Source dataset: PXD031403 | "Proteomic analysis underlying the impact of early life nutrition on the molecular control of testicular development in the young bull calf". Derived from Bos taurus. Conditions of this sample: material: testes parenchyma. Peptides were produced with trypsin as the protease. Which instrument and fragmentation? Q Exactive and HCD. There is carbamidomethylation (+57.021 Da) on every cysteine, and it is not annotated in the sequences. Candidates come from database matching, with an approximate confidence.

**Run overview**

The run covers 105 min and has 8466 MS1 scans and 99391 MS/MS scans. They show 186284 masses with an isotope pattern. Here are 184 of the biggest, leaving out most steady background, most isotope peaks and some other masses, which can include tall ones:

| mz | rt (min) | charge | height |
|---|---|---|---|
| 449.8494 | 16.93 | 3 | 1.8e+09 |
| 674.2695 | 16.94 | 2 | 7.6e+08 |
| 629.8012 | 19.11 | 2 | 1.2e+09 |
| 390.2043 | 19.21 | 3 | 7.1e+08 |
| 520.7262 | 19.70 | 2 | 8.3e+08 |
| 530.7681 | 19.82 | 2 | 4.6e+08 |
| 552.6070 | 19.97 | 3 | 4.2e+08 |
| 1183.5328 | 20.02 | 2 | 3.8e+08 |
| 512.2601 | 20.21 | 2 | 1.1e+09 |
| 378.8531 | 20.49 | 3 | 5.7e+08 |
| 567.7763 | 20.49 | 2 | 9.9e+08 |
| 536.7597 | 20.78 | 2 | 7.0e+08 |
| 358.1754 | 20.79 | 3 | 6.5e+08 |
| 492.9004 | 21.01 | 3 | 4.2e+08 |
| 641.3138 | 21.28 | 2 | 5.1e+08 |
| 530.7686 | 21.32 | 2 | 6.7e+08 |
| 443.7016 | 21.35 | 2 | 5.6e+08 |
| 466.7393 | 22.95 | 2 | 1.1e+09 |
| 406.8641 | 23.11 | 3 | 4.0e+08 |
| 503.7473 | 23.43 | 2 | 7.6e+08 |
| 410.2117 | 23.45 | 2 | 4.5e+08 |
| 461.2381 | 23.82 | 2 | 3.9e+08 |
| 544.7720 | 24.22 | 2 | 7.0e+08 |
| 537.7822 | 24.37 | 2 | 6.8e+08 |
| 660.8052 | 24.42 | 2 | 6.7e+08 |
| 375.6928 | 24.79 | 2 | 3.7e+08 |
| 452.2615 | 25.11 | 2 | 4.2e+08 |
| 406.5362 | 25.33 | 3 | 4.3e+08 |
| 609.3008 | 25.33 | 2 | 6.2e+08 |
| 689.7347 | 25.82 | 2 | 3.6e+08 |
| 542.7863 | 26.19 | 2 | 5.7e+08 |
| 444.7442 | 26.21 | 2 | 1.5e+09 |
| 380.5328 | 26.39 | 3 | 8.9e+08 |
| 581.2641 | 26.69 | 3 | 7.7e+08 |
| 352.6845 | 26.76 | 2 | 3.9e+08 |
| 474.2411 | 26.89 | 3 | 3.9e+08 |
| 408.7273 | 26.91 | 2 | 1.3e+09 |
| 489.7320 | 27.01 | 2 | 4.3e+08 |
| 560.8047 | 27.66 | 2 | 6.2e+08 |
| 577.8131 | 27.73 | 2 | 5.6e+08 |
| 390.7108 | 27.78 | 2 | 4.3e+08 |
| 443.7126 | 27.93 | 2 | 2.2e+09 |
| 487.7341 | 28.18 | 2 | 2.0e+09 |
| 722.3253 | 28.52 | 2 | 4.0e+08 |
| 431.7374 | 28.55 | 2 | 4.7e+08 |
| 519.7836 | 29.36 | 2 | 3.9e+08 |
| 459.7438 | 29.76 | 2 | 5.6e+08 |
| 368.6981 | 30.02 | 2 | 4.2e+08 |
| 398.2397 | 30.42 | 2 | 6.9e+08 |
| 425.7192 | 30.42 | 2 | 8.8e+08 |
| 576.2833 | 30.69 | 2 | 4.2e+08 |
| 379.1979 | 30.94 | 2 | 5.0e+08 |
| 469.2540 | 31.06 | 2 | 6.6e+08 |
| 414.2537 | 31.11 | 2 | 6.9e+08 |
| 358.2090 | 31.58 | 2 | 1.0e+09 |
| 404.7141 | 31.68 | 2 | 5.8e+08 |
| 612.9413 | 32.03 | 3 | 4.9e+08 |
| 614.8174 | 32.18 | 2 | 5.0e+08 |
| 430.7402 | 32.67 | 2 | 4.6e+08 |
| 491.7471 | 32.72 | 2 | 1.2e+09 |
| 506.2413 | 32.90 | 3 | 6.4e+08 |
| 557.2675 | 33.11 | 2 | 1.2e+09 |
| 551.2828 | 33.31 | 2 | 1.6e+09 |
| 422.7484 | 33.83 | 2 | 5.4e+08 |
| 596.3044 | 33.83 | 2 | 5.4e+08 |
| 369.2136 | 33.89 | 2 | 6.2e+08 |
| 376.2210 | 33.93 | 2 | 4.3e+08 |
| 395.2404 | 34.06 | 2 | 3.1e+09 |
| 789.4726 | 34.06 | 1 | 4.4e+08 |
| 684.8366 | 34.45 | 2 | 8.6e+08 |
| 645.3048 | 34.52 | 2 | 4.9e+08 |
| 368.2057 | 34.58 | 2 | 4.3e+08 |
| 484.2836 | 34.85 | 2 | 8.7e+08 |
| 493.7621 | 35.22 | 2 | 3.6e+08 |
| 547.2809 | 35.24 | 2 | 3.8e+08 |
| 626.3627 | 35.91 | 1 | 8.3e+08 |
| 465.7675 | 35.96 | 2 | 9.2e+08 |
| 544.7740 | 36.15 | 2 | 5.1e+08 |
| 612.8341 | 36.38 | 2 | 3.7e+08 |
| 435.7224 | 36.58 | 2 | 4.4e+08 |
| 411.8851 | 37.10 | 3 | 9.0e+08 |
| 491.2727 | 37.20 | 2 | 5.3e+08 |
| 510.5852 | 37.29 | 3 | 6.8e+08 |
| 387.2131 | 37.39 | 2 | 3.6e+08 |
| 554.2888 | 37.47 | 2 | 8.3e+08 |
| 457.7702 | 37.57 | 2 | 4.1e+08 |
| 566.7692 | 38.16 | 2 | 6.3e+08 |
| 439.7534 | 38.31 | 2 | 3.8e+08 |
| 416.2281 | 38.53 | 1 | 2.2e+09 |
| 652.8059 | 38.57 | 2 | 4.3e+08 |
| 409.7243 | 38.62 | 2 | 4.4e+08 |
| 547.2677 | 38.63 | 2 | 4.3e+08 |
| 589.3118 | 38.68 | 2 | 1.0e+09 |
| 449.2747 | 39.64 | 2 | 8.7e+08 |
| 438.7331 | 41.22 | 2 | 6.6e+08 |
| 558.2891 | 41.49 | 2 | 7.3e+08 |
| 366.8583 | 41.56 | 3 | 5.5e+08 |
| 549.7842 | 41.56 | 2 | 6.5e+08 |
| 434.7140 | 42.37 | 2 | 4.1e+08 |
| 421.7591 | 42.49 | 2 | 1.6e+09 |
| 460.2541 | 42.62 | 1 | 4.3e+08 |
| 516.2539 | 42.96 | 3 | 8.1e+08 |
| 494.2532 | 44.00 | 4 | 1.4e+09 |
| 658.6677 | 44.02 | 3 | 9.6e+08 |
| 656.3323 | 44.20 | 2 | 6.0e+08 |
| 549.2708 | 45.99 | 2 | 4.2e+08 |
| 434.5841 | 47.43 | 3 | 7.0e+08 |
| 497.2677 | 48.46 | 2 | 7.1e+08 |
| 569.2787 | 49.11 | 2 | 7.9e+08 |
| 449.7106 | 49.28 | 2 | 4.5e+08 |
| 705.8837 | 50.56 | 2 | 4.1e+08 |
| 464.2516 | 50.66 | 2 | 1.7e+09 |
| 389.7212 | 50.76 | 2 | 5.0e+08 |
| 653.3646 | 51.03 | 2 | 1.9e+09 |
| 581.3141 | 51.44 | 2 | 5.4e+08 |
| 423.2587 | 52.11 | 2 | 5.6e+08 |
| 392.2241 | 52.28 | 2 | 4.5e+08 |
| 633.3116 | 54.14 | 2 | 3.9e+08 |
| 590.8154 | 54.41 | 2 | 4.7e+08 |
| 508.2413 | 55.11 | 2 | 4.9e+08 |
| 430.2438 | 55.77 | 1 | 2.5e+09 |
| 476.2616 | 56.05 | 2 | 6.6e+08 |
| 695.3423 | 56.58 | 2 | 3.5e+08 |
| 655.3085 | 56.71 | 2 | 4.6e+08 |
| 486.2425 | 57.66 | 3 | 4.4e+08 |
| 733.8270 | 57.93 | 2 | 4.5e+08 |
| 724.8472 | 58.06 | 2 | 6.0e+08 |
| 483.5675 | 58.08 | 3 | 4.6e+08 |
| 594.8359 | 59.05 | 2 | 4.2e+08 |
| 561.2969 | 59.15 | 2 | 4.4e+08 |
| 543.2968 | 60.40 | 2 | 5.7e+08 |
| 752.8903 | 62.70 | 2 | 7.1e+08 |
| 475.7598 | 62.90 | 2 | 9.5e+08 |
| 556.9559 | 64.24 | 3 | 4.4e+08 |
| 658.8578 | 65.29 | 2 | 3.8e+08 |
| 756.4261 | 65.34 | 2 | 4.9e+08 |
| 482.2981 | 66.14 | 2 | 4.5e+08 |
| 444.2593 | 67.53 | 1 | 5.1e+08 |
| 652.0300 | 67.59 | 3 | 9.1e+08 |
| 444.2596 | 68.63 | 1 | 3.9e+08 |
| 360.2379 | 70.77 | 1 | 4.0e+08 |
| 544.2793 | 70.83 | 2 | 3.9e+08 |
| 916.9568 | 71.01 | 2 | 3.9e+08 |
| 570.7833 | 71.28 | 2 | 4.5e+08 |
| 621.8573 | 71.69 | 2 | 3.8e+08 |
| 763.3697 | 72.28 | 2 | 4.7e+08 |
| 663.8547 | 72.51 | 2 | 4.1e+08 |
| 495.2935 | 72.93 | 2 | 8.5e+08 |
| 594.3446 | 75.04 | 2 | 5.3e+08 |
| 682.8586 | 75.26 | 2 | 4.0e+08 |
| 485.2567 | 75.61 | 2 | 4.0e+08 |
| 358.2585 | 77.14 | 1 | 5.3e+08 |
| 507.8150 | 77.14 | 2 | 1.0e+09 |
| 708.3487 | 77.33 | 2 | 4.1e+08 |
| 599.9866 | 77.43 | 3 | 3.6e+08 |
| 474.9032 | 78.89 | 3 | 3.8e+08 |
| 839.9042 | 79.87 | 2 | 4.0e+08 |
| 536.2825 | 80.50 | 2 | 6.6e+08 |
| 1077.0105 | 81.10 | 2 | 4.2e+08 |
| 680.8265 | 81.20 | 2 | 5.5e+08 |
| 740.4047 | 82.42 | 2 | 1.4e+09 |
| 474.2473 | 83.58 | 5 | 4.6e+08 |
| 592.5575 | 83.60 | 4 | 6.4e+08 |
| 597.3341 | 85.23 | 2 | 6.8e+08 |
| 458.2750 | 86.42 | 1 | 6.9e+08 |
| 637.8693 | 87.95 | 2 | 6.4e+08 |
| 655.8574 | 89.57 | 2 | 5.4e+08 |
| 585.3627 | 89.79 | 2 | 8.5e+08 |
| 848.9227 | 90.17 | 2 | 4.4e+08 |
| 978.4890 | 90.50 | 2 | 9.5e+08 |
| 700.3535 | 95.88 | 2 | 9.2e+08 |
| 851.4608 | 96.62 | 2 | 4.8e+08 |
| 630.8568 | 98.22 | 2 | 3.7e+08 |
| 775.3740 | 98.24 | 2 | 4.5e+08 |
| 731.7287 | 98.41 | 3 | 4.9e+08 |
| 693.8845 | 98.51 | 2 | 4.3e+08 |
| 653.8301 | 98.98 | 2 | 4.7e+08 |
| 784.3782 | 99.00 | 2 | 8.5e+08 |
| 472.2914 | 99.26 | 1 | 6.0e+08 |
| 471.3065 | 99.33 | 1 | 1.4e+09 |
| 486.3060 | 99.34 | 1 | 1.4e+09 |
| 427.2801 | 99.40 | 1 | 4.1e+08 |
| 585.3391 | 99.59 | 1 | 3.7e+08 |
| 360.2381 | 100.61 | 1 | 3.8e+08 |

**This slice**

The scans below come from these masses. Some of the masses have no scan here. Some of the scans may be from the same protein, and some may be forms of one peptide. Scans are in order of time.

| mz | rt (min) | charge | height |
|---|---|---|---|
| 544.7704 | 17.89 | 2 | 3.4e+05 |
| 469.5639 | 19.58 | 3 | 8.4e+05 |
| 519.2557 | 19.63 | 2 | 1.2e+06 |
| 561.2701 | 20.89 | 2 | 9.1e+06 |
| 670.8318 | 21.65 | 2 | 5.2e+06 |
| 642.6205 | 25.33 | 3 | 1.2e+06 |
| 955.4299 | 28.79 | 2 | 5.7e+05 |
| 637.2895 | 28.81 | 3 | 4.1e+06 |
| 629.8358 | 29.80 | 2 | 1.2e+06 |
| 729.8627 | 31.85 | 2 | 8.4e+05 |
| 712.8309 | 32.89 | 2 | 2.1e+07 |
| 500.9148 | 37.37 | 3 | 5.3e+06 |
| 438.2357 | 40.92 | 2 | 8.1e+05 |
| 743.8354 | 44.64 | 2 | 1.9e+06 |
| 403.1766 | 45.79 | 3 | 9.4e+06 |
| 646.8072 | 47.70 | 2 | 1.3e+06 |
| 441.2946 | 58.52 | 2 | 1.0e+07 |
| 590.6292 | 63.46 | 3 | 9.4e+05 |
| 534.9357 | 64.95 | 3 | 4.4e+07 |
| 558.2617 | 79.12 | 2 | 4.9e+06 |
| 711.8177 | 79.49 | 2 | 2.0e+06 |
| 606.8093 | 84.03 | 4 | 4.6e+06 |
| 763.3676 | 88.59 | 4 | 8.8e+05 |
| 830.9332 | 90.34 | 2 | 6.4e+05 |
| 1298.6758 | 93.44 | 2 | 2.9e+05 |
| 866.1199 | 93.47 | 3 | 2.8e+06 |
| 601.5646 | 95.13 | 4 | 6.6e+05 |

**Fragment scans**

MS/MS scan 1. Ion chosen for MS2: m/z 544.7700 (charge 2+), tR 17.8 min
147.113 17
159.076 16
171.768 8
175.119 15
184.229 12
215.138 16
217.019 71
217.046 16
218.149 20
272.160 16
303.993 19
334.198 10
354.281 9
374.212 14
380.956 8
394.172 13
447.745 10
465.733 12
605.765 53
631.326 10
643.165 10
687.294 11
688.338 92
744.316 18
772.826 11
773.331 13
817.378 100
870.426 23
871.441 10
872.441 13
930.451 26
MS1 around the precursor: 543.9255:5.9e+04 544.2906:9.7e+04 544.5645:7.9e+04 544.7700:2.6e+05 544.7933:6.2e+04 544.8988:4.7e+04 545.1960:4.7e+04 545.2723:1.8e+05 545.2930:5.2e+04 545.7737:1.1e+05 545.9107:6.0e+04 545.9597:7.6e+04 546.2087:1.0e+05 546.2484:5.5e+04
Fragment assignments: 159.076 b2, 175.119 y1, 272.160 b3, 374.212 y3, 465.733 y8^2, 688.338 y6, 817.378 y7, 930.451 y8
Top hit: SAIEGEQAQR (confidence 0.99)
From: procollagen-proline 3-dioxygenase (P3H3, A0AAA9T1J2)

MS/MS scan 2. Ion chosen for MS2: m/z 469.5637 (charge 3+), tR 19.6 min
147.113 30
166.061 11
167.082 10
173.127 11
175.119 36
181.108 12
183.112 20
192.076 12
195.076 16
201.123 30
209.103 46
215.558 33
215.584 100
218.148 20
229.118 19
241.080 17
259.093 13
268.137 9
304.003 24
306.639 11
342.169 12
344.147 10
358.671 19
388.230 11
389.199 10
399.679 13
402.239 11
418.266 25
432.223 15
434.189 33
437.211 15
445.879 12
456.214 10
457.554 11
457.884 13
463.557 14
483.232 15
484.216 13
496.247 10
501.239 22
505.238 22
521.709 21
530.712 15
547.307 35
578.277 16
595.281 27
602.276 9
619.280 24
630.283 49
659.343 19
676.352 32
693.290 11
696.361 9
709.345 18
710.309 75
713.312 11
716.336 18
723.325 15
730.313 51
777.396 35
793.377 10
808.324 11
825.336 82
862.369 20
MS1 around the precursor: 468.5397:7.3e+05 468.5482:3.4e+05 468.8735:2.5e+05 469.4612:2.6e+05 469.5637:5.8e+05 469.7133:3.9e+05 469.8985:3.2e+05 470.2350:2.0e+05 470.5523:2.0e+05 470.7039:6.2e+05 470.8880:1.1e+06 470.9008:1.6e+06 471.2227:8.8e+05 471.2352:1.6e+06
Fragment assignments: 147.113 y1, 201.123 y2-17, 218.148 y2, 268.137 b2-17, 306.639 b5-18^2, 389.199 y7^2, 418.266 y4, 463.557 prec-18^3, 483.232 b4-18, 484.216 b4-17, 501.239 b4, 547.307 y5, 630.283 b5, 676.352 y6, 713.312 b6-18, 777.396 y7
Top hit: QRN(deam)TETEESLAK (confidence 0.80) or Q(deam)RNTETEESLAK (confidence 0.15) or QR(cit)NTETEESLAK (confidence 0.05)
Too few site-determining ions to place the modification firmly.
From: Guanylate kinase (GUK1, P46195)

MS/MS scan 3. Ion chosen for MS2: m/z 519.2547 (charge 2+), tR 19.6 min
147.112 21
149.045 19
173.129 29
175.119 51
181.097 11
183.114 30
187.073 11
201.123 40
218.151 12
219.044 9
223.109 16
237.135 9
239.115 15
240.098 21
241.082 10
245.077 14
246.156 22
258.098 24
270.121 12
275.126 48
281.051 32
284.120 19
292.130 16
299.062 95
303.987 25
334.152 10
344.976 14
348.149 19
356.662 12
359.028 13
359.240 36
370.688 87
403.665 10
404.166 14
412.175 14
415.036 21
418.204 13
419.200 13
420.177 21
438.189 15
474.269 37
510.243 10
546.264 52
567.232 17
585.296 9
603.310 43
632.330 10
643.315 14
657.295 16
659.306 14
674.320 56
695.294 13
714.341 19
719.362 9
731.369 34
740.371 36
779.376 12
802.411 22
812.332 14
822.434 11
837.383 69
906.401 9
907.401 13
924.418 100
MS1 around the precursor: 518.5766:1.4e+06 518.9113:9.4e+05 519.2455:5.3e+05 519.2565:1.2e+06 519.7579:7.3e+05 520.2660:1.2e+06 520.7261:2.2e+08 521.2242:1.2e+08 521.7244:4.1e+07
Fragment assignments: 173.129 a2, 175.119 y1, 183.114 b2-18, 201.123 b2, 418.204 y3, 419.200 y6^2, 546.264 y4, 657.295 y5-17, 674.320 y5, 837.383 y6, 906.401 y7-18, 924.418 y7
Top hit: ISYQQNER (confidence 0.99)
From: ATP-dependent RNA helicase DHX29 (DHX29, E1B9N7)
Further peaks fit a co-eluting peptide: HHYEQQQEDLAR, 3+, precursor 518.58. Ions: 246.156 y2, 275.126 b2, 359.240 y3, 438.189 b3, 474.269 y4, 567.232 b4, 603.310 y5, 695.294 b5, 731.369 y6

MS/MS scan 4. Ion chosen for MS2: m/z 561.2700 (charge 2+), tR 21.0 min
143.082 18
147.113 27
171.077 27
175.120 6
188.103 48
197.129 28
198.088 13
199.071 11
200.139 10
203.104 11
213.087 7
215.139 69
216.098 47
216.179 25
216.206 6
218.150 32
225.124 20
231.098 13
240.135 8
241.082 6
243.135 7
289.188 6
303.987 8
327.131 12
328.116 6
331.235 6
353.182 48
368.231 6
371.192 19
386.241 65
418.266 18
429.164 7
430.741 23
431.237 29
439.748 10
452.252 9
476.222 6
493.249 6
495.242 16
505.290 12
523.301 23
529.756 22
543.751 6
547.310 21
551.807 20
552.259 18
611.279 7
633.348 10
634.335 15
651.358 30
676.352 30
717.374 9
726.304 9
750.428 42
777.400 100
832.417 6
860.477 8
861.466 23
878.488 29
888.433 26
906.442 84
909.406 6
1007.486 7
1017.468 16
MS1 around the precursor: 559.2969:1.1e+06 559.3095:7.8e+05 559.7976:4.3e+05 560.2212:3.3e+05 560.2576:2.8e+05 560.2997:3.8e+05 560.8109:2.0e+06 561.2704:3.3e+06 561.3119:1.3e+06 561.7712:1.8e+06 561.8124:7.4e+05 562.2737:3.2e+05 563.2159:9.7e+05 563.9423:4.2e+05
Fragment assignments: 147.113 y1, 188.103 a2, 198.088 b2-18, 199.071 b2-17, 200.139 y2-18, 203.104 internal TE-28, 213.087 internal TE-18, 216.098 b2, 218.150 y2, 231.098 internal TE, 327.131 b3-18, 328.116 b3-17, 331.235 y3, 418.266 y4, 429.164 b4-17, 495.242 y9-18^2, 547.310 y5, 676.352 y6, 777.400 y7, 888.433 y8-18, 906.442 y8, 1007.486 y9
Top hit: NTETEESLAK (confidence 0.99)
From: Guanylate kinase (GUK1, P46195)

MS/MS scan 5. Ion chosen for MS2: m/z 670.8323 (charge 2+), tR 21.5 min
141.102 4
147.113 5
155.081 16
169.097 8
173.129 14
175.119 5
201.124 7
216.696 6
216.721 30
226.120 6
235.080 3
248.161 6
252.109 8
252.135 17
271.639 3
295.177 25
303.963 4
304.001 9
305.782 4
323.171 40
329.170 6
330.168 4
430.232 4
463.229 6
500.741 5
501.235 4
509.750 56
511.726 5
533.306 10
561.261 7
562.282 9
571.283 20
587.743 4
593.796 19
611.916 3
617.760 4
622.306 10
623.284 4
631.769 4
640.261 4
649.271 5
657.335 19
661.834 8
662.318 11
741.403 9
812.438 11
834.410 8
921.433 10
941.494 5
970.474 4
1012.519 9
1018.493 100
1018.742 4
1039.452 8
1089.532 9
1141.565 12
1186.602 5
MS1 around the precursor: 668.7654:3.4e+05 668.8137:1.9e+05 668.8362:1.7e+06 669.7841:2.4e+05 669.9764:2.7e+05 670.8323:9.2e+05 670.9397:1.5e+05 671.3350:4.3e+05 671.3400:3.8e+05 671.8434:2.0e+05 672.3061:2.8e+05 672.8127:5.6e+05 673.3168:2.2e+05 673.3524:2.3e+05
Fragment assignments: 141.102 internal PA-28, 155.081 b2, 169.097 internal PA, 175.119 y1, 226.120 internal GPA, 252.135 b3, 295.177 a4, 323.171 b4, 463.229 y5, 500.741 y11-18^2, 501.235 y11-17^2, 509.750 y11^2, 593.796 y13^2, 622.306 y14^2, 661.834 prec-18^2, 662.318 prec-17^2, 834.410 y9, 921.433 y10, 1018.493 y11, 1089.532 y12
Top hit: PGPAPSGTNVGSSGR (confidence 0.99)
From: SEC61 translocon subunit beta (SEC61B, A0ABI0NPR5)

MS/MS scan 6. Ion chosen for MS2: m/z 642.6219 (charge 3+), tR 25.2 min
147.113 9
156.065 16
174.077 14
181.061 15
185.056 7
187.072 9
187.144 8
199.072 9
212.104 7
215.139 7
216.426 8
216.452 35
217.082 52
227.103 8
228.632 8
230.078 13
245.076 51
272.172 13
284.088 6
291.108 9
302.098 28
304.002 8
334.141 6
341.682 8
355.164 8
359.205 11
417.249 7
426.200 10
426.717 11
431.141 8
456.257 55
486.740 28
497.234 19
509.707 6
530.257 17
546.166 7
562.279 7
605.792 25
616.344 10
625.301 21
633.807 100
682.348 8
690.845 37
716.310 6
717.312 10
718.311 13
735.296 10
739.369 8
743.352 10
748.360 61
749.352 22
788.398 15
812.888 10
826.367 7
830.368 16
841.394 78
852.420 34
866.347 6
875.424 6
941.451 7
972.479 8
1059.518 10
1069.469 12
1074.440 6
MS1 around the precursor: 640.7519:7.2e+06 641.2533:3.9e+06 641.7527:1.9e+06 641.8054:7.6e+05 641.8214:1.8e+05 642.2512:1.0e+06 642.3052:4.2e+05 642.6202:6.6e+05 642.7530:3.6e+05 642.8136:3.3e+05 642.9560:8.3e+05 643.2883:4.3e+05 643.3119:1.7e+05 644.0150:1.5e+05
Fragment assignments: 187.072 internal EG, 217.082 a2, 227.103 internal PE, 228.632 y4^2, 245.076 b2, 284.088 b3-18, 302.098 b3, 341.682 y6^2, 359.205 y3, 426.717 y8^2, 431.141 b4, 456.257 y4, 546.166 b5, 562.279 y10^2, 605.792 y11^2, 682.348 y6, 690.845 y13^2, 739.369 y7, 748.360 y14^2, 812.888 y15^2, 841.394 y16^2, 852.420 y8, 1074.440 b10
Top hit: DEGEDVASRDP(ox)GPEPPSR (confidence 0.75) or something unlisted (confidence 0.25)
From: procollagen-proline 3-dioxygenase (P3H3, A0AAA9T1J2), if the peptide is right

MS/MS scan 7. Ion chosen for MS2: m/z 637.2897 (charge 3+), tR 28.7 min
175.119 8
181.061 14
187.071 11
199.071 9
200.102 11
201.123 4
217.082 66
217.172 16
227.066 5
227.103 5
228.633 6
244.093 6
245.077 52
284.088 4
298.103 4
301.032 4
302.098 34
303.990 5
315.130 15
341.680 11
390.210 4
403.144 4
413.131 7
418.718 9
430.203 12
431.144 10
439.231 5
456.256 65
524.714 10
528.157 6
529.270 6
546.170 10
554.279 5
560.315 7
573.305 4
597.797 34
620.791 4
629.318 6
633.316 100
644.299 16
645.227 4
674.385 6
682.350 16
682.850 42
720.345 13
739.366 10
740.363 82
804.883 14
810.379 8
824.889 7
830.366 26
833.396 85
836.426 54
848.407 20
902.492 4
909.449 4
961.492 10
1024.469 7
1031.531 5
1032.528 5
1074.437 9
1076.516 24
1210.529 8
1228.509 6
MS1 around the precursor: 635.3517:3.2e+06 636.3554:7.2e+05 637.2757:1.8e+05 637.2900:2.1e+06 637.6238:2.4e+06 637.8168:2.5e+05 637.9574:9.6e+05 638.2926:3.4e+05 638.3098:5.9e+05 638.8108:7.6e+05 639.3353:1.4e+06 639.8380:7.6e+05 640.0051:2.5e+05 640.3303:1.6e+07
Fragment assignments: 175.119 y1, 187.071 internal EG, 217.082 a2, 227.066 b2-18, 227.103 internal PE, 228.633 y4^2, 245.077 b2, 284.088 b3-18, 302.098 b3, 341.680 y6^2, 403.144 a4, 413.131 b4-18, 418.718 y8^2, 430.203 internal ASRD, 431.144 b4, 439.231 y4-17, 456.256 y4, 528.157 b5-18, 546.170 b5, 554.279 y10^2, 597.797 y11^2, 633.316 y12^2, 682.350 y6, 682.850 y13^2, 740.363 y14^2, 804.883 y15^2, 824.889 y16-17^2, 833.396 y16^2, 836.426 y8, 1074.437 b10, 1228.509 b12
Top hit: DEGEDVASRDPGPEPPSR (confidence 0.99)
From: procollagen-proline 3-dioxygenase (P3H3, A0AAA9T1J2)

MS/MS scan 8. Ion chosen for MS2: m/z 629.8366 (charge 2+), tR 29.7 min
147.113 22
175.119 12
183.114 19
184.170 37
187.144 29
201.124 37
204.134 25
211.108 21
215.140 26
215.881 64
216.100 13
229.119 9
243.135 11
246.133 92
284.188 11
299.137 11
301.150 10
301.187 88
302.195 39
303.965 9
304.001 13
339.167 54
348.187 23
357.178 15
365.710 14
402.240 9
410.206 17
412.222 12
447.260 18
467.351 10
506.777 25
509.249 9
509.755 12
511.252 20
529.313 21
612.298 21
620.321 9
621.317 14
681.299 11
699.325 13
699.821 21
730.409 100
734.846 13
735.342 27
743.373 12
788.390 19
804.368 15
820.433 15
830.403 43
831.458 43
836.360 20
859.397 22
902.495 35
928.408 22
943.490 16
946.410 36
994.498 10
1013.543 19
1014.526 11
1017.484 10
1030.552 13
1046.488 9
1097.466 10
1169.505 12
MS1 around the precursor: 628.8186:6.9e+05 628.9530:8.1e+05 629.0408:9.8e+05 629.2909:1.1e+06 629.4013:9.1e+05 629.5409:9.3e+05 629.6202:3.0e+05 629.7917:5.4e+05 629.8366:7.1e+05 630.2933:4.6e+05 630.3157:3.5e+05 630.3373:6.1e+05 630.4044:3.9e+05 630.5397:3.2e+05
Fragment assignments: 147.113 y1, 201.124 a2, 211.108 b2-18, 229.119 b2, 301.150 internal QAT, 339.167 b3-18, 348.187 y3, 357.178 b3, 365.710 y7^2, 410.206 b4-18, 447.260 y4, 506.777 y10-18^2, 511.252 b5-18, 621.317 prec-17^2, 730.409 y7, 831.458 y8, 902.495 y9, 1013.543 y10-17, 1030.552 y10
Top hit: EVQATPSVVSNK (confidence 0.99)
From: Lysophosphatidylcholine acyltransferase 2 (LPCAT2, E1B770)

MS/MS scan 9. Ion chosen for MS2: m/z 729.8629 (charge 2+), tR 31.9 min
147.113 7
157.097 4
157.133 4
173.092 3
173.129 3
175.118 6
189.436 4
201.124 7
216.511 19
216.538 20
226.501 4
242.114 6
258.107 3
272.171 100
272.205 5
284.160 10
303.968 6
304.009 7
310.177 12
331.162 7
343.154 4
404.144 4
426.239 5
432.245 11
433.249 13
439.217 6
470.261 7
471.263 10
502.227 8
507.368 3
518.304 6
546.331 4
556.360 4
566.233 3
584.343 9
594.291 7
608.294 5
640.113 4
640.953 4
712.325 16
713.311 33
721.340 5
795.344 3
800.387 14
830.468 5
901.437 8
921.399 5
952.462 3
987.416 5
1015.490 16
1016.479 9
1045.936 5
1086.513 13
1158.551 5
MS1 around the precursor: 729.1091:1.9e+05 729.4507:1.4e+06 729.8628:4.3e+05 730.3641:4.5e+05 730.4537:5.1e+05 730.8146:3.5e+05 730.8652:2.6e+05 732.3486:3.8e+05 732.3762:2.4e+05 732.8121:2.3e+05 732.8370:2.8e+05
Fragment assignments: 173.129 a2, 175.118 y1, 201.124 b2, 272.171 y2, 284.160 b3-18, 331.162 internal STAA, 426.239 b5-18, 502.227 y4, 721.340 prec-17^2, 800.387 y7, 901.437 y8, 1015.490 y9, 1086.513 y10
Top hit: LSTAANTGQIDDPR (confidence 0.99)
From: Solute carrier family 41 member (SLC41A3, A0A3Q1LNZ9)

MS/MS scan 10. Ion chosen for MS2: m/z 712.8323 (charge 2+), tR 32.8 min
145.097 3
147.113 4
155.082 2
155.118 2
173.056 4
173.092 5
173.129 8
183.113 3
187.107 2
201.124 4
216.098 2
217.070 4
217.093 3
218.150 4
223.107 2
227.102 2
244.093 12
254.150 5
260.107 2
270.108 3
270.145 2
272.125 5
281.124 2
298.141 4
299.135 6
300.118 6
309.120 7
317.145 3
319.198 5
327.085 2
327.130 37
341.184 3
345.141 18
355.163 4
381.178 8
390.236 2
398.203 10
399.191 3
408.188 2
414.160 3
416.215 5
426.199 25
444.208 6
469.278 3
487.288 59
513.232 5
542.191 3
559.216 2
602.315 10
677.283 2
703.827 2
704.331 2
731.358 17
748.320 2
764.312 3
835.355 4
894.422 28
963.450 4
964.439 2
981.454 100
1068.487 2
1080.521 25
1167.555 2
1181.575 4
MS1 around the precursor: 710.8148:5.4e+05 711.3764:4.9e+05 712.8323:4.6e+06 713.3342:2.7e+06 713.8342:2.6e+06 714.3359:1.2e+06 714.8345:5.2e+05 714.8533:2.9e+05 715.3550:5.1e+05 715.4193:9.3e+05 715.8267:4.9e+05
Fragment assignments: 145.097 internal AT-28, 147.113 y1, 155.082 internal AT-18, 173.056 b2, 173.092 internal AT, 187.107 internal VS, 201.124 y2-17, 216.098 a3, 218.150 y2, 244.093 b3, 270.145 internal PAT, 317.145 a4, 319.198 y3, 327.130 b4-18, 341.184 internal PATA, 345.141 b4, 390.236 y4, 416.215 a5, 426.199 b5-18, 444.208 b5, 469.278 y5-18, 487.288 y5, 513.232 b6-18, 602.315 y6, 703.827 prec-18^2, 704.331 prec-18^2+i, 731.358 y7, 894.422 y8, 963.450 y9-18, 981.454 y9, 1080.521 y10, 1181.575 y11
Top hit: GDATVSYEDPATAK (confidence 0.99)
From: RNA-binding protein EWS (EWSR1, A0A3S5ZPJ4)

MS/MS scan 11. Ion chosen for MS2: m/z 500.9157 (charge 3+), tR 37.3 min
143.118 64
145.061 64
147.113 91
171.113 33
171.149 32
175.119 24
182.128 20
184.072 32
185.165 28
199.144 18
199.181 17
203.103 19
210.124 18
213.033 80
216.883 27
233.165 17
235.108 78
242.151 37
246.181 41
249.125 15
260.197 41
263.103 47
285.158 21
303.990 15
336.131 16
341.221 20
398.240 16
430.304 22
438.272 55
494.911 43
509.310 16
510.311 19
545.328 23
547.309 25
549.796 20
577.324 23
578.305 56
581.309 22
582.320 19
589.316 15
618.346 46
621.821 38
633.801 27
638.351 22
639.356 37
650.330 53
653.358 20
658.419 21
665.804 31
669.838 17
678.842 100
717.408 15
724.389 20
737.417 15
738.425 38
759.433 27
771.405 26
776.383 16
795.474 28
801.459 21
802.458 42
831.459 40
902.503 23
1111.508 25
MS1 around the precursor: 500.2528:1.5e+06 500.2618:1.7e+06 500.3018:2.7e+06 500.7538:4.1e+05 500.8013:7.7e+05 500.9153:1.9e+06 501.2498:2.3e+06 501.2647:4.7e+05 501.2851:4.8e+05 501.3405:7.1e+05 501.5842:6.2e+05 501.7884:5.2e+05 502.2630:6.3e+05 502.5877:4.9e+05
Fragment assignments: 145.061 b2, 147.113 y1, 184.072 b3-18, 246.181 y2, 398.240 y7^2, 430.304 y4, 494.911 prec-18^3, 545.328 y5, 549.796 y10^2, 578.305 y11^2, 621.821 y12^2, 650.330 y13^2, 658.419 y6, 669.838 y14-18^2, 678.842 y14^2, 795.474 y7
Top hit: GSGGSGSSEHLDALVK (confidence 0.99)
From: Glutaredoxin-related protein 5, mitochondrial (GLRX5, A6QLZ6)

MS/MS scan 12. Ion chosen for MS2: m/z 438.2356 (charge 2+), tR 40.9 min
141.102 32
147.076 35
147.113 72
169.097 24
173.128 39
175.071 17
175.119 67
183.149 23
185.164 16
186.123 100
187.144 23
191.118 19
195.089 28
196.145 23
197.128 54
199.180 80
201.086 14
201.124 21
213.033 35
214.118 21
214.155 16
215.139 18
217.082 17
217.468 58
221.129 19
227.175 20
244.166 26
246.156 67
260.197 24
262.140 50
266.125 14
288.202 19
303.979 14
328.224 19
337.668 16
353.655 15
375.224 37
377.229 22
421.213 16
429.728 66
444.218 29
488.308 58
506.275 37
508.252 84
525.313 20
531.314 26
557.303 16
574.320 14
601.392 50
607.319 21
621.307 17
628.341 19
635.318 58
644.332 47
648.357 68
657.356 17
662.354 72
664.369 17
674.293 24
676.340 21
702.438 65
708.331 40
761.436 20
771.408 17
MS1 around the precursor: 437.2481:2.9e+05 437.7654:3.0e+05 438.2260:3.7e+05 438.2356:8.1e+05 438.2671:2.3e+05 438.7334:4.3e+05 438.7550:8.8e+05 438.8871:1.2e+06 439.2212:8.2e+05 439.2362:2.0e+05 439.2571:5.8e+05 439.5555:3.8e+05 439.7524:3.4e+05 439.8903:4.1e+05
Fragment assignments: 147.113 y1, 186.123 a2, 214.118 b2, 260.197 y2, 531.314 y5, 662.354 y6
Top hit: NVMAEALK (confidence 0.98)
From: Lysophosphatidylcholine acyltransferase 2 (LPCAT2, E1B770)
Further peaks fit a co-eluting peptide: HGLEAVSIM(ox)DAR, 3+, precursor 438.89. Ions: 175.119 y1, 195.089 b2, 246.156 y2, 508.252 b5, 607.319 b6, 621.307 y5, 708.331 y6

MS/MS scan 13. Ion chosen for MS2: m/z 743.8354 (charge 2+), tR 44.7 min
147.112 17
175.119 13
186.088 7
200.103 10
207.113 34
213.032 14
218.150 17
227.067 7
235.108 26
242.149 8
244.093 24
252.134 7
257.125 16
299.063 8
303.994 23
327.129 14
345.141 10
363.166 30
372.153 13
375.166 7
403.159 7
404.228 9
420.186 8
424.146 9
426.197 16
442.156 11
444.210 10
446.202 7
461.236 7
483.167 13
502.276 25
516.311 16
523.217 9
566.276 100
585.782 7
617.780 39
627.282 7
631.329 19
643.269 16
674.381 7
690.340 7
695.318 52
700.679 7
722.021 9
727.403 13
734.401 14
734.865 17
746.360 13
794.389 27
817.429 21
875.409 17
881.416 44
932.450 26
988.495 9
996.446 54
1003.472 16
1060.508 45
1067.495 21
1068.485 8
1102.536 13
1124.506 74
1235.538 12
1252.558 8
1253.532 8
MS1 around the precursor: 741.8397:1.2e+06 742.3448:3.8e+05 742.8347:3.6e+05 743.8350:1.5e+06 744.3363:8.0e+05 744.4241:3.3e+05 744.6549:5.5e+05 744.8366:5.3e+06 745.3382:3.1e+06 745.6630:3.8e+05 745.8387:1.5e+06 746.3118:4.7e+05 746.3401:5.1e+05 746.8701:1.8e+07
Fragment assignments: 175.119 y1, 186.088 internal QG, 200.103 internal AQ, 207.113 a2, 235.108 b2, 244.093 internal GAD, 257.125 internal AQG, 363.166 b3, 372.153 internal QGAD, 403.159 b4-17, 420.186 b4, 502.276 y4-64, 566.276 y4, 617.780 y11-18^2, 695.318 y5, 794.389 y6, 881.416 y7, 932.450 y8-64, 996.446 y8, 1060.508 y10-64, 1124.506 y10, 1235.538 y11-17, 1252.558 y11
Top hit: YAQGADSVEPM(ox)FR (confidence 0.99)
From: Protein argonaute-2 (AGO2, Q6QME8) (or a close relative)

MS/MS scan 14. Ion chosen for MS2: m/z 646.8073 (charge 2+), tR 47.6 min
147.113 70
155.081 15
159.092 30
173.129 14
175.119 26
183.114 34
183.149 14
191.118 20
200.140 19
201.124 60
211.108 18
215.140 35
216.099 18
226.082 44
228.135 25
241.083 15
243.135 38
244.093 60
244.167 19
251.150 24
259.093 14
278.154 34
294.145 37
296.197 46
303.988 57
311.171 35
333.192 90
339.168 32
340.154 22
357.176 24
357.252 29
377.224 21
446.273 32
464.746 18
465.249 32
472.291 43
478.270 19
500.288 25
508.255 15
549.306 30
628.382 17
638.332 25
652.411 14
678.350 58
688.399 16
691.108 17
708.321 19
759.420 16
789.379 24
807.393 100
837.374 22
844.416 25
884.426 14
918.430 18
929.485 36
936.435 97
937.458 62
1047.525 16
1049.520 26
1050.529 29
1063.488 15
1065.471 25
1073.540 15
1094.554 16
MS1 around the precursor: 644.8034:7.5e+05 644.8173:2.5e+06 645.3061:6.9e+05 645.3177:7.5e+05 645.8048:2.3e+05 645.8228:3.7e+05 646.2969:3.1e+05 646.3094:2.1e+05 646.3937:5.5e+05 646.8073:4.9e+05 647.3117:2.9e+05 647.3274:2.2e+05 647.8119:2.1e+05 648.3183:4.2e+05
Fragment assignments: 147.113 y1, 216.099 a2, 226.082 b2-18, 244.093 b2, 278.154 y2, 339.168 b3-18, 340.154 b3-17, 357.176 b3, 377.224 y3, 478.270 y4, 549.306 y5, 678.350 y6, 789.379 y7-18, 807.393 y7, 918.430 y8-18, 936.435 y8, 1049.520 y9, 1050.529 y9+i
Top hit: ENLEEEATVMK (confidence 0.99)
From: NADH dehydrogenase [ubiquinone] 1 alpha subcomplex subunit 13 (NDUFA13, Q95KV7)

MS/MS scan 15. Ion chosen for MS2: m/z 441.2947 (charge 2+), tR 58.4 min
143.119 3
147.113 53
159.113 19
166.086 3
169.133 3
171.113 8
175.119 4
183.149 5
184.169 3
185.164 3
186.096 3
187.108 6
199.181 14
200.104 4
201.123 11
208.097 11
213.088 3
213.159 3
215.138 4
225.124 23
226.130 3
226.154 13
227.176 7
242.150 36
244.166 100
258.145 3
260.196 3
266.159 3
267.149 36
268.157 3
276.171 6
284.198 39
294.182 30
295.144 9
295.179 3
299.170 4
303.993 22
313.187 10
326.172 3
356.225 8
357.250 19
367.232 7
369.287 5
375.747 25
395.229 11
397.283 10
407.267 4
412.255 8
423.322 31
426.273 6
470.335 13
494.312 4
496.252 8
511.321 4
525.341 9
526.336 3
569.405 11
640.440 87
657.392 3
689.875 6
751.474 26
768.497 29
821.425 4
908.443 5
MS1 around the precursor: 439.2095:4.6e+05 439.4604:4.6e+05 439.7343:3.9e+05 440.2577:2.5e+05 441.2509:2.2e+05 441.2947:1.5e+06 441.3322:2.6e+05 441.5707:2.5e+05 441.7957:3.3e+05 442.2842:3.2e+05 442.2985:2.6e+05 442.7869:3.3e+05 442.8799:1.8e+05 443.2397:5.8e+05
Fragment assignments: 147.113 y1, 199.181 a2, 226.154 y2-18, 227.176 b2, 244.166 y2, 284.198 b3, 299.170 internal LGQ, 357.250 y3, 395.229 b4-17, 412.255 b4, 470.335 y4, 525.341 b5, 751.474 y7-17, 768.497 y7
Top hit: LLGQLLPK (confidence 0.99)
From: Suppressor APC domain containing 2 (SAPCD2, G3N2N2)

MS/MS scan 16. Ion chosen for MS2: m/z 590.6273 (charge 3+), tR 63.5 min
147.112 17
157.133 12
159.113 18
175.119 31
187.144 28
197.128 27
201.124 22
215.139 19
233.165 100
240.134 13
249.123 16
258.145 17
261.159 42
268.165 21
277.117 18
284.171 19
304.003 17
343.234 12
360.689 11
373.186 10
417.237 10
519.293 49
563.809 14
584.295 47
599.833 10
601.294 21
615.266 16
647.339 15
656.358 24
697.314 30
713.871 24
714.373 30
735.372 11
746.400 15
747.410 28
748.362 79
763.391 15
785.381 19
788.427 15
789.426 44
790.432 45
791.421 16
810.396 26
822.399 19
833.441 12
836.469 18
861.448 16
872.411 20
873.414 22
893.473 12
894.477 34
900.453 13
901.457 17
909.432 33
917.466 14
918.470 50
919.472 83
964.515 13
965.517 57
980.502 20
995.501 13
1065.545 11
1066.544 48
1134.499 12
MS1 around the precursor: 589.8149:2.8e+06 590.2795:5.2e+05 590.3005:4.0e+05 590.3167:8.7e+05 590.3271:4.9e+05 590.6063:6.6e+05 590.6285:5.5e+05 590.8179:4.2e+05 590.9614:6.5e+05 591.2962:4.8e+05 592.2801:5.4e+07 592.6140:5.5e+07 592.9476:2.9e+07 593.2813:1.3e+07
Fragment assignments: 147.112 y1, 258.145 y2-17, 519.293 y4, 601.294 b5, 735.372 y6, 748.362 b6, 822.399 y7, 861.448 b7, 909.432 y8
Top hit: VDRTEFISSTDPFQK (confidence 0.99)
From: Coiled-coil domain containing 134 (CCDC134, E1BFW1)

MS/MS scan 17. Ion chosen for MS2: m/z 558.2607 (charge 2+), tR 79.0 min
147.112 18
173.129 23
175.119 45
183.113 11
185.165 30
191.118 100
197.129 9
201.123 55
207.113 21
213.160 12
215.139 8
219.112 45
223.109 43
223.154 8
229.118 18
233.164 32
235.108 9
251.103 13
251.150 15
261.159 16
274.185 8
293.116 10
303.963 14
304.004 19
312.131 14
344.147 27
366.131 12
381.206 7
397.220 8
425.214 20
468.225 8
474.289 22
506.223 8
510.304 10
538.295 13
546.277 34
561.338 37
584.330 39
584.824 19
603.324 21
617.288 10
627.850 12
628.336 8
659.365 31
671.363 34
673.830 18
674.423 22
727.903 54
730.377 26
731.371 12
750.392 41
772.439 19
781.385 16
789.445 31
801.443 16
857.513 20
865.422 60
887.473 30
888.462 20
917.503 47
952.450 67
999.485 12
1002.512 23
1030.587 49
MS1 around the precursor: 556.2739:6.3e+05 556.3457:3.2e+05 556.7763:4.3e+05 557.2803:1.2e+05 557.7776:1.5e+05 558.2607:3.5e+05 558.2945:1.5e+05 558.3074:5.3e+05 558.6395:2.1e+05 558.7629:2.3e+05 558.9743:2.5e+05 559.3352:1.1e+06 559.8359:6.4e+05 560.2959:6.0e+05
Fragment assignments: 175.119 y1, 223.109 a2, 251.103 b2, 366.131 b3, 468.225 y7-17^2, 474.289 y3, 603.324 y4, 750.392 y5, 865.422 y6, 952.450 y7
Top hit: YSDFEWLR (confidence 0.99)
From: Sorting nexin-3 (SNX3, Q1RMH8)
Further peaks fit a co-eluting peptide: AFLSSHLQDLSTVVR, 3+, precursor 558.31. Ions: 219.112 b2, 561.338 y5, 674.423 y6, 789.445 y7, 917.503 y8, 999.485 b9, 1030.587 y9

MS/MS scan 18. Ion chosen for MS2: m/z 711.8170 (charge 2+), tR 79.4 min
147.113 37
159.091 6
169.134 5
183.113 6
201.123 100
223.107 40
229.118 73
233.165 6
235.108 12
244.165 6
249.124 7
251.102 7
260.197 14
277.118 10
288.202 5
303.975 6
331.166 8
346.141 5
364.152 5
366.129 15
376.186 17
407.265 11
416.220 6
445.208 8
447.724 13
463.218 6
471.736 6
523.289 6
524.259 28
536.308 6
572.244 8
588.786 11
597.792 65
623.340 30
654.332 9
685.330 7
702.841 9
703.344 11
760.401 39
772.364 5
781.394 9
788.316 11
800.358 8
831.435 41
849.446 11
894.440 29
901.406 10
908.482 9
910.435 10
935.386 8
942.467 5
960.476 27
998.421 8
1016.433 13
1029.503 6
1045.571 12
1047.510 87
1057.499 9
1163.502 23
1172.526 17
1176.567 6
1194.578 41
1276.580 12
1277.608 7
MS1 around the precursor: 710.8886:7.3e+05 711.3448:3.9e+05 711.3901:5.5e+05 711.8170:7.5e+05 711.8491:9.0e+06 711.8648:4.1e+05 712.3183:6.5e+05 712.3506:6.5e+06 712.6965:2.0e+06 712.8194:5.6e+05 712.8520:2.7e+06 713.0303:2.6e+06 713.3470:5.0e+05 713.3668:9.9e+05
Fragment assignments: 147.113 y1, 223.107 a2, 251.102 b2, 366.129 b3, 781.394 y6, 910.435 y7, 1057.499 y8, 1172.526 y9
Top hit: SYDFEFMQVEK (confidence 0.75) or something unlisted (confidence 0.25)
From: Vacuolar protein sorting-associated protein 26A (VPS26A, Q0VD53), if the peptide is right

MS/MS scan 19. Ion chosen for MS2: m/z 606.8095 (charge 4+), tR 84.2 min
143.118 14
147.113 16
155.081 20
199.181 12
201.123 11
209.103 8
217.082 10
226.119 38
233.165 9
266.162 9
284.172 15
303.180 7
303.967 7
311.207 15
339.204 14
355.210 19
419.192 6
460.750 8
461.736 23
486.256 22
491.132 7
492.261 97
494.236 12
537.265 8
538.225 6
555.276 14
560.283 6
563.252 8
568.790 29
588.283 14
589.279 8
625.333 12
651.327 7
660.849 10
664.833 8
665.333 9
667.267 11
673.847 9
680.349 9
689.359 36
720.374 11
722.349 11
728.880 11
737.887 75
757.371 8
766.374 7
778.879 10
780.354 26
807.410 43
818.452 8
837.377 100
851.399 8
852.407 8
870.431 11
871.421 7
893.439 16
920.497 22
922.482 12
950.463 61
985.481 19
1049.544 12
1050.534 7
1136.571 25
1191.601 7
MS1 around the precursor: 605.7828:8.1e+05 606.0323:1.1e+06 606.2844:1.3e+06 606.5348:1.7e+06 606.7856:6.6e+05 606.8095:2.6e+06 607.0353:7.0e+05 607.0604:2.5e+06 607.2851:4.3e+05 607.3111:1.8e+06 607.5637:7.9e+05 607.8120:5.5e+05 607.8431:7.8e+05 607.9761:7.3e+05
Fragment assignments: -
Top hit: no confident match

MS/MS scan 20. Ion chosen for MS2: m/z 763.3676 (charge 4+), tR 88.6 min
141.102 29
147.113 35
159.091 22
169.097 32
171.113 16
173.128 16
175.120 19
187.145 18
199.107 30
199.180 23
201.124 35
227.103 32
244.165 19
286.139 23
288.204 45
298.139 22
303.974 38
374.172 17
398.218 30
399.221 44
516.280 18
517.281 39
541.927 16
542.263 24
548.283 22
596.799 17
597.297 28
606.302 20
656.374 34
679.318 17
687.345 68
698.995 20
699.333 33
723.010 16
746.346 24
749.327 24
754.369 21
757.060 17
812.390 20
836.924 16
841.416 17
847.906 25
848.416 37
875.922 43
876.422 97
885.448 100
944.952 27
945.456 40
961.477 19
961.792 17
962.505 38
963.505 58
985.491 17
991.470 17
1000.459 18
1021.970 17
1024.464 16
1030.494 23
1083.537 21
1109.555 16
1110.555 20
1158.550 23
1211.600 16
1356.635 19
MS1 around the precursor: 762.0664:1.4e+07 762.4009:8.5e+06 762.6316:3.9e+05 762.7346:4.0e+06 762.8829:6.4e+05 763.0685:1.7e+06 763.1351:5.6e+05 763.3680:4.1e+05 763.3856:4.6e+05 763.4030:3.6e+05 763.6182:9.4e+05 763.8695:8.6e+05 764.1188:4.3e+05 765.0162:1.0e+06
Fragment assignments: 141.102 a2, 147.113 y1, 159.091 W immonium, 169.097 b2, 298.139 b3, 374.172 internal PEF, 542.263 y9-18^2, 687.345 y5, 847.906 b15^2, 885.448 y7, 1000.459 y8, 1158.550 y10, 1356.635 y12
Top hit: APEFSIFVLHACAHNPTGTDPTPEQWK (confidence 0.90)
From: Aspartate aminotransferase, cytoplasmic (GOT1, P33097)

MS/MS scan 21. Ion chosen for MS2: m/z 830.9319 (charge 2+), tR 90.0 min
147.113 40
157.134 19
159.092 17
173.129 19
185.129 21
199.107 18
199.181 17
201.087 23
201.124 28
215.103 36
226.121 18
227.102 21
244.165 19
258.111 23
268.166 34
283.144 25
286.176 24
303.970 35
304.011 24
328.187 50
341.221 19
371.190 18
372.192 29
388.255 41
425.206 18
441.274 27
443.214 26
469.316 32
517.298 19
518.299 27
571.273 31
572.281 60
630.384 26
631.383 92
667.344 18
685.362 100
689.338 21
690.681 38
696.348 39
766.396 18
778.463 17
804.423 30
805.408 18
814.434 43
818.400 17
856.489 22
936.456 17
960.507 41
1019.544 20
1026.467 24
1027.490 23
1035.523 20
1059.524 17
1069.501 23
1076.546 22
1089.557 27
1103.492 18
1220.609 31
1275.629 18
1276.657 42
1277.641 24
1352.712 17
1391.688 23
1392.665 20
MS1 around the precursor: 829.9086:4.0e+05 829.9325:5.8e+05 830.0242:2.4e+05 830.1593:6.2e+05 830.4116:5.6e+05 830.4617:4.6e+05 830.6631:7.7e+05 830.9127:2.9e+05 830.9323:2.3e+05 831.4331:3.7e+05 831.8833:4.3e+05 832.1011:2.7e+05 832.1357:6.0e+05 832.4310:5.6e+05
Fragment assignments: 215.103 b2, 328.187 b3, 441.274 b4, 572.281 y5-18, 667.344 y12^2, 685.362 y6-18, 804.423 y7, 960.507 y9, 1089.557 y10
Top hit: DVLLMEGVTLTQDAR (confidence 0.80) or something unlisted (confidence 0.20)
From: procollagen-proline 3-dioxygenase (P3H3, A0AAA9T1J2), if the peptide is right

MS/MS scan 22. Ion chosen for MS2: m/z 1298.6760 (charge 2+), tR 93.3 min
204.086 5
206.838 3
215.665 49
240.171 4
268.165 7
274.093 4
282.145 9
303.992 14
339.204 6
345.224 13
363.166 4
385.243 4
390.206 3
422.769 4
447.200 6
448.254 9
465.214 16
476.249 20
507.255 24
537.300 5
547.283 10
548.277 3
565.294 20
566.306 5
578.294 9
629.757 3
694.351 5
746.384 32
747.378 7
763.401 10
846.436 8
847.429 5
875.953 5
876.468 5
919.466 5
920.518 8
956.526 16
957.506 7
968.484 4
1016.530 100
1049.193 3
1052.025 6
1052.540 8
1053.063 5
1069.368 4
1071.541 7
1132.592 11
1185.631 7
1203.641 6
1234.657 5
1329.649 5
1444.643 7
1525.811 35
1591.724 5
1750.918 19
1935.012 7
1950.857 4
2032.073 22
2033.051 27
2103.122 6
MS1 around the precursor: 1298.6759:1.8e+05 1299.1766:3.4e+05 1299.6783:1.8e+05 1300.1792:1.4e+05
Fragment assignments: 268.165 internal PGL, 282.145 internal PPS, 339.204 internal PGLA, 345.224 y3, 363.166 b4-18, 476.249 b5-18, 507.255 internal PPSPGA, 537.300 a6, 547.283 b6-18, 565.294 b6, 694.351 y6, 763.401 y14^2, 846.436 b9, 875.953 y17^2, 919.466 y18^2, 920.518 y8, 1016.530 y20^2, 1071.541 b12, 1132.592 y10, 1185.631 y24^2, 1203.641 y11, 1525.811 y14, 1750.918 y17, 1935.012 y19, 2032.073 y20, 2103.122 y21
Top hit: EPPGLAPPSPGAPPQAPDLLYADGLR (confidence 0.90)
From: procollagen-proline 3-dioxygenase (P3H3, A0AAA9T1J2)

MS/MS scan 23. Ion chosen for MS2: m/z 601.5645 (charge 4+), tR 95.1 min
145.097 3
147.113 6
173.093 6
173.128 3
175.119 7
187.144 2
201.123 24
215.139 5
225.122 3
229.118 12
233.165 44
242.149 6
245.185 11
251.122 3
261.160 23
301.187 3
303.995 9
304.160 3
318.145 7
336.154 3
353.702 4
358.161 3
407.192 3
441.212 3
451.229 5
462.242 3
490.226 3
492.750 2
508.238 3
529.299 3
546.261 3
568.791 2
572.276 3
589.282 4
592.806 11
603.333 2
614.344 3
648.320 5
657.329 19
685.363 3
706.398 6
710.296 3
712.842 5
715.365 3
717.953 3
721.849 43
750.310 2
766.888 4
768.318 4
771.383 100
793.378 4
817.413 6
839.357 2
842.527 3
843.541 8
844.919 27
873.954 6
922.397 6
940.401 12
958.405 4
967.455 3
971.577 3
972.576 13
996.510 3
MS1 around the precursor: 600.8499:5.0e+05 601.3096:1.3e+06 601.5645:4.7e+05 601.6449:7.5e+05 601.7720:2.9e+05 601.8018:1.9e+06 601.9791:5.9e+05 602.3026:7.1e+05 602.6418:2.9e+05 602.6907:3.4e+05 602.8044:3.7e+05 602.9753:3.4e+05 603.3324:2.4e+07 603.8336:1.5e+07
Fragment assignments: 175.119 y1, 225.122 b2-17, 242.149 b2, 304.160 y2, 441.212 y3, 766.888 y13^2, 817.413 y14^2, 873.954 y15^2, 967.455 b9-17, 996.510 y8
Top hit: LQEDGLLTNVSHVIVDEVHER with an M+1 precursor (confidence 0.90)
From: ATP-dependent RNA helicase DHX29 (DHX29, E1B9N7)

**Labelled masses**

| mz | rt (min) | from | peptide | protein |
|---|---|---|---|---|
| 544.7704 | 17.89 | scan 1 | SAIEGEQAQR | P3H3 |
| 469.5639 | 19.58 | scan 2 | QRN(deam)TETEESLAK (site uncertain) | GUK1 |
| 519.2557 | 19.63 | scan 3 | ISYQQNER | DHX29 |
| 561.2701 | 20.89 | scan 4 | NTETEESLAK | GUK1 |
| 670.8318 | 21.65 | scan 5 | PGPAPSGTNVGSSGR | SEC61B |
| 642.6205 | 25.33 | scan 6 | DEGEDVASRDP(ox)GPEPPSR (uncertain) | P3H3, if the peptide is right |
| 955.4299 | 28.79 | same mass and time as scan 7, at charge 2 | DEGEDVASRDPGPEPPSR | P3H3 |
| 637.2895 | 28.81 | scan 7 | DEGEDVASRDPGPEPPSR | P3H3 |
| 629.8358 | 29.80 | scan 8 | EVQATPSVVSNK | LPCAT2 |
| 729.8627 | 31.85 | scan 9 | LSTAANTGQIDDPR | SLC41A3 |
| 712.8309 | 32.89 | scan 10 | GDATVSYEDPATAK | EWSR1 |
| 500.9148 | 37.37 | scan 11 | GSGGSGSSEHLDALVK | GLRX5 |
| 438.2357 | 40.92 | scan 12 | NVMAEALK | LPCAT2 |
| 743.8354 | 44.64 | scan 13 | YAQGADSVEPM(ox)FR | AGO2 (or a close relative) |
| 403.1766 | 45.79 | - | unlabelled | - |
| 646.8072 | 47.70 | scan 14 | ENLEEEATVMK | NDUFA13 |
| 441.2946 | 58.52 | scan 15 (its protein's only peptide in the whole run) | LLGQLLPK | SAPCD2 (rests on one peptide) |
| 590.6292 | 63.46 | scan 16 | VDRTEFISSTDPFQK | CCDC134 |
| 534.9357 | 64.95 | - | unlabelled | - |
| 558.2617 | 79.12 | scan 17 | YSDFEWLR | SNX3 |
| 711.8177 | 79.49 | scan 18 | SYDFEFMQVEK (uncertain) | VPS26A, if the peptide is right |
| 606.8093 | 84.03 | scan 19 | unlabelled | - |
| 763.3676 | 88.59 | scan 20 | APEFSIFVLHACAHNPTGTDPTPEQWK | GOT1 |
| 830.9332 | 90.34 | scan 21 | DVLLMEGVTLTQDAR (uncertain) | P3H3, if the peptide is right |
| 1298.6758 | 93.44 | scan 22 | EPPGLAPPSPGAPPQAPDLLYADGLR | P3H3 |
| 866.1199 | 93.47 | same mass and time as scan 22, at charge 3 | EPPGLAPPSPGAPPQAPDLLYADGLR | P3H3 |
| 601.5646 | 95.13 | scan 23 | LQEDGLLTNVSHVIVDEVHER with an M+1 precursor | DHX29 |

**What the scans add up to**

- Scans 1, 7 and 22: 3 peptides of procollagen-proline 3-dioxygenase (P3H3, A0AAA9T1J2). These scans cover residues 21-46, 559-568 and 715-732 of its 751 residues. Scans 6 and 21 may belong here too.
- Scans 2 and 4: 2 peptides of Guanylate kinase (GUK1, P46195). These scans cover residues 136-147 of its 198 residues.
- Scans 3 and 23: 2 peptides of ATP-dependent RNA helicase DHX29 (DHX29, E1B9N7). These scans cover residues 315-322 and 683-703 of its 1366 residues.
- Scans 8 and 12: 2 peptides of Lysophosphatidylcholine acyltransferase 2 (LPCAT2, E1B770). These scans cover residues 294-301 and 503-514 of its 530 residues.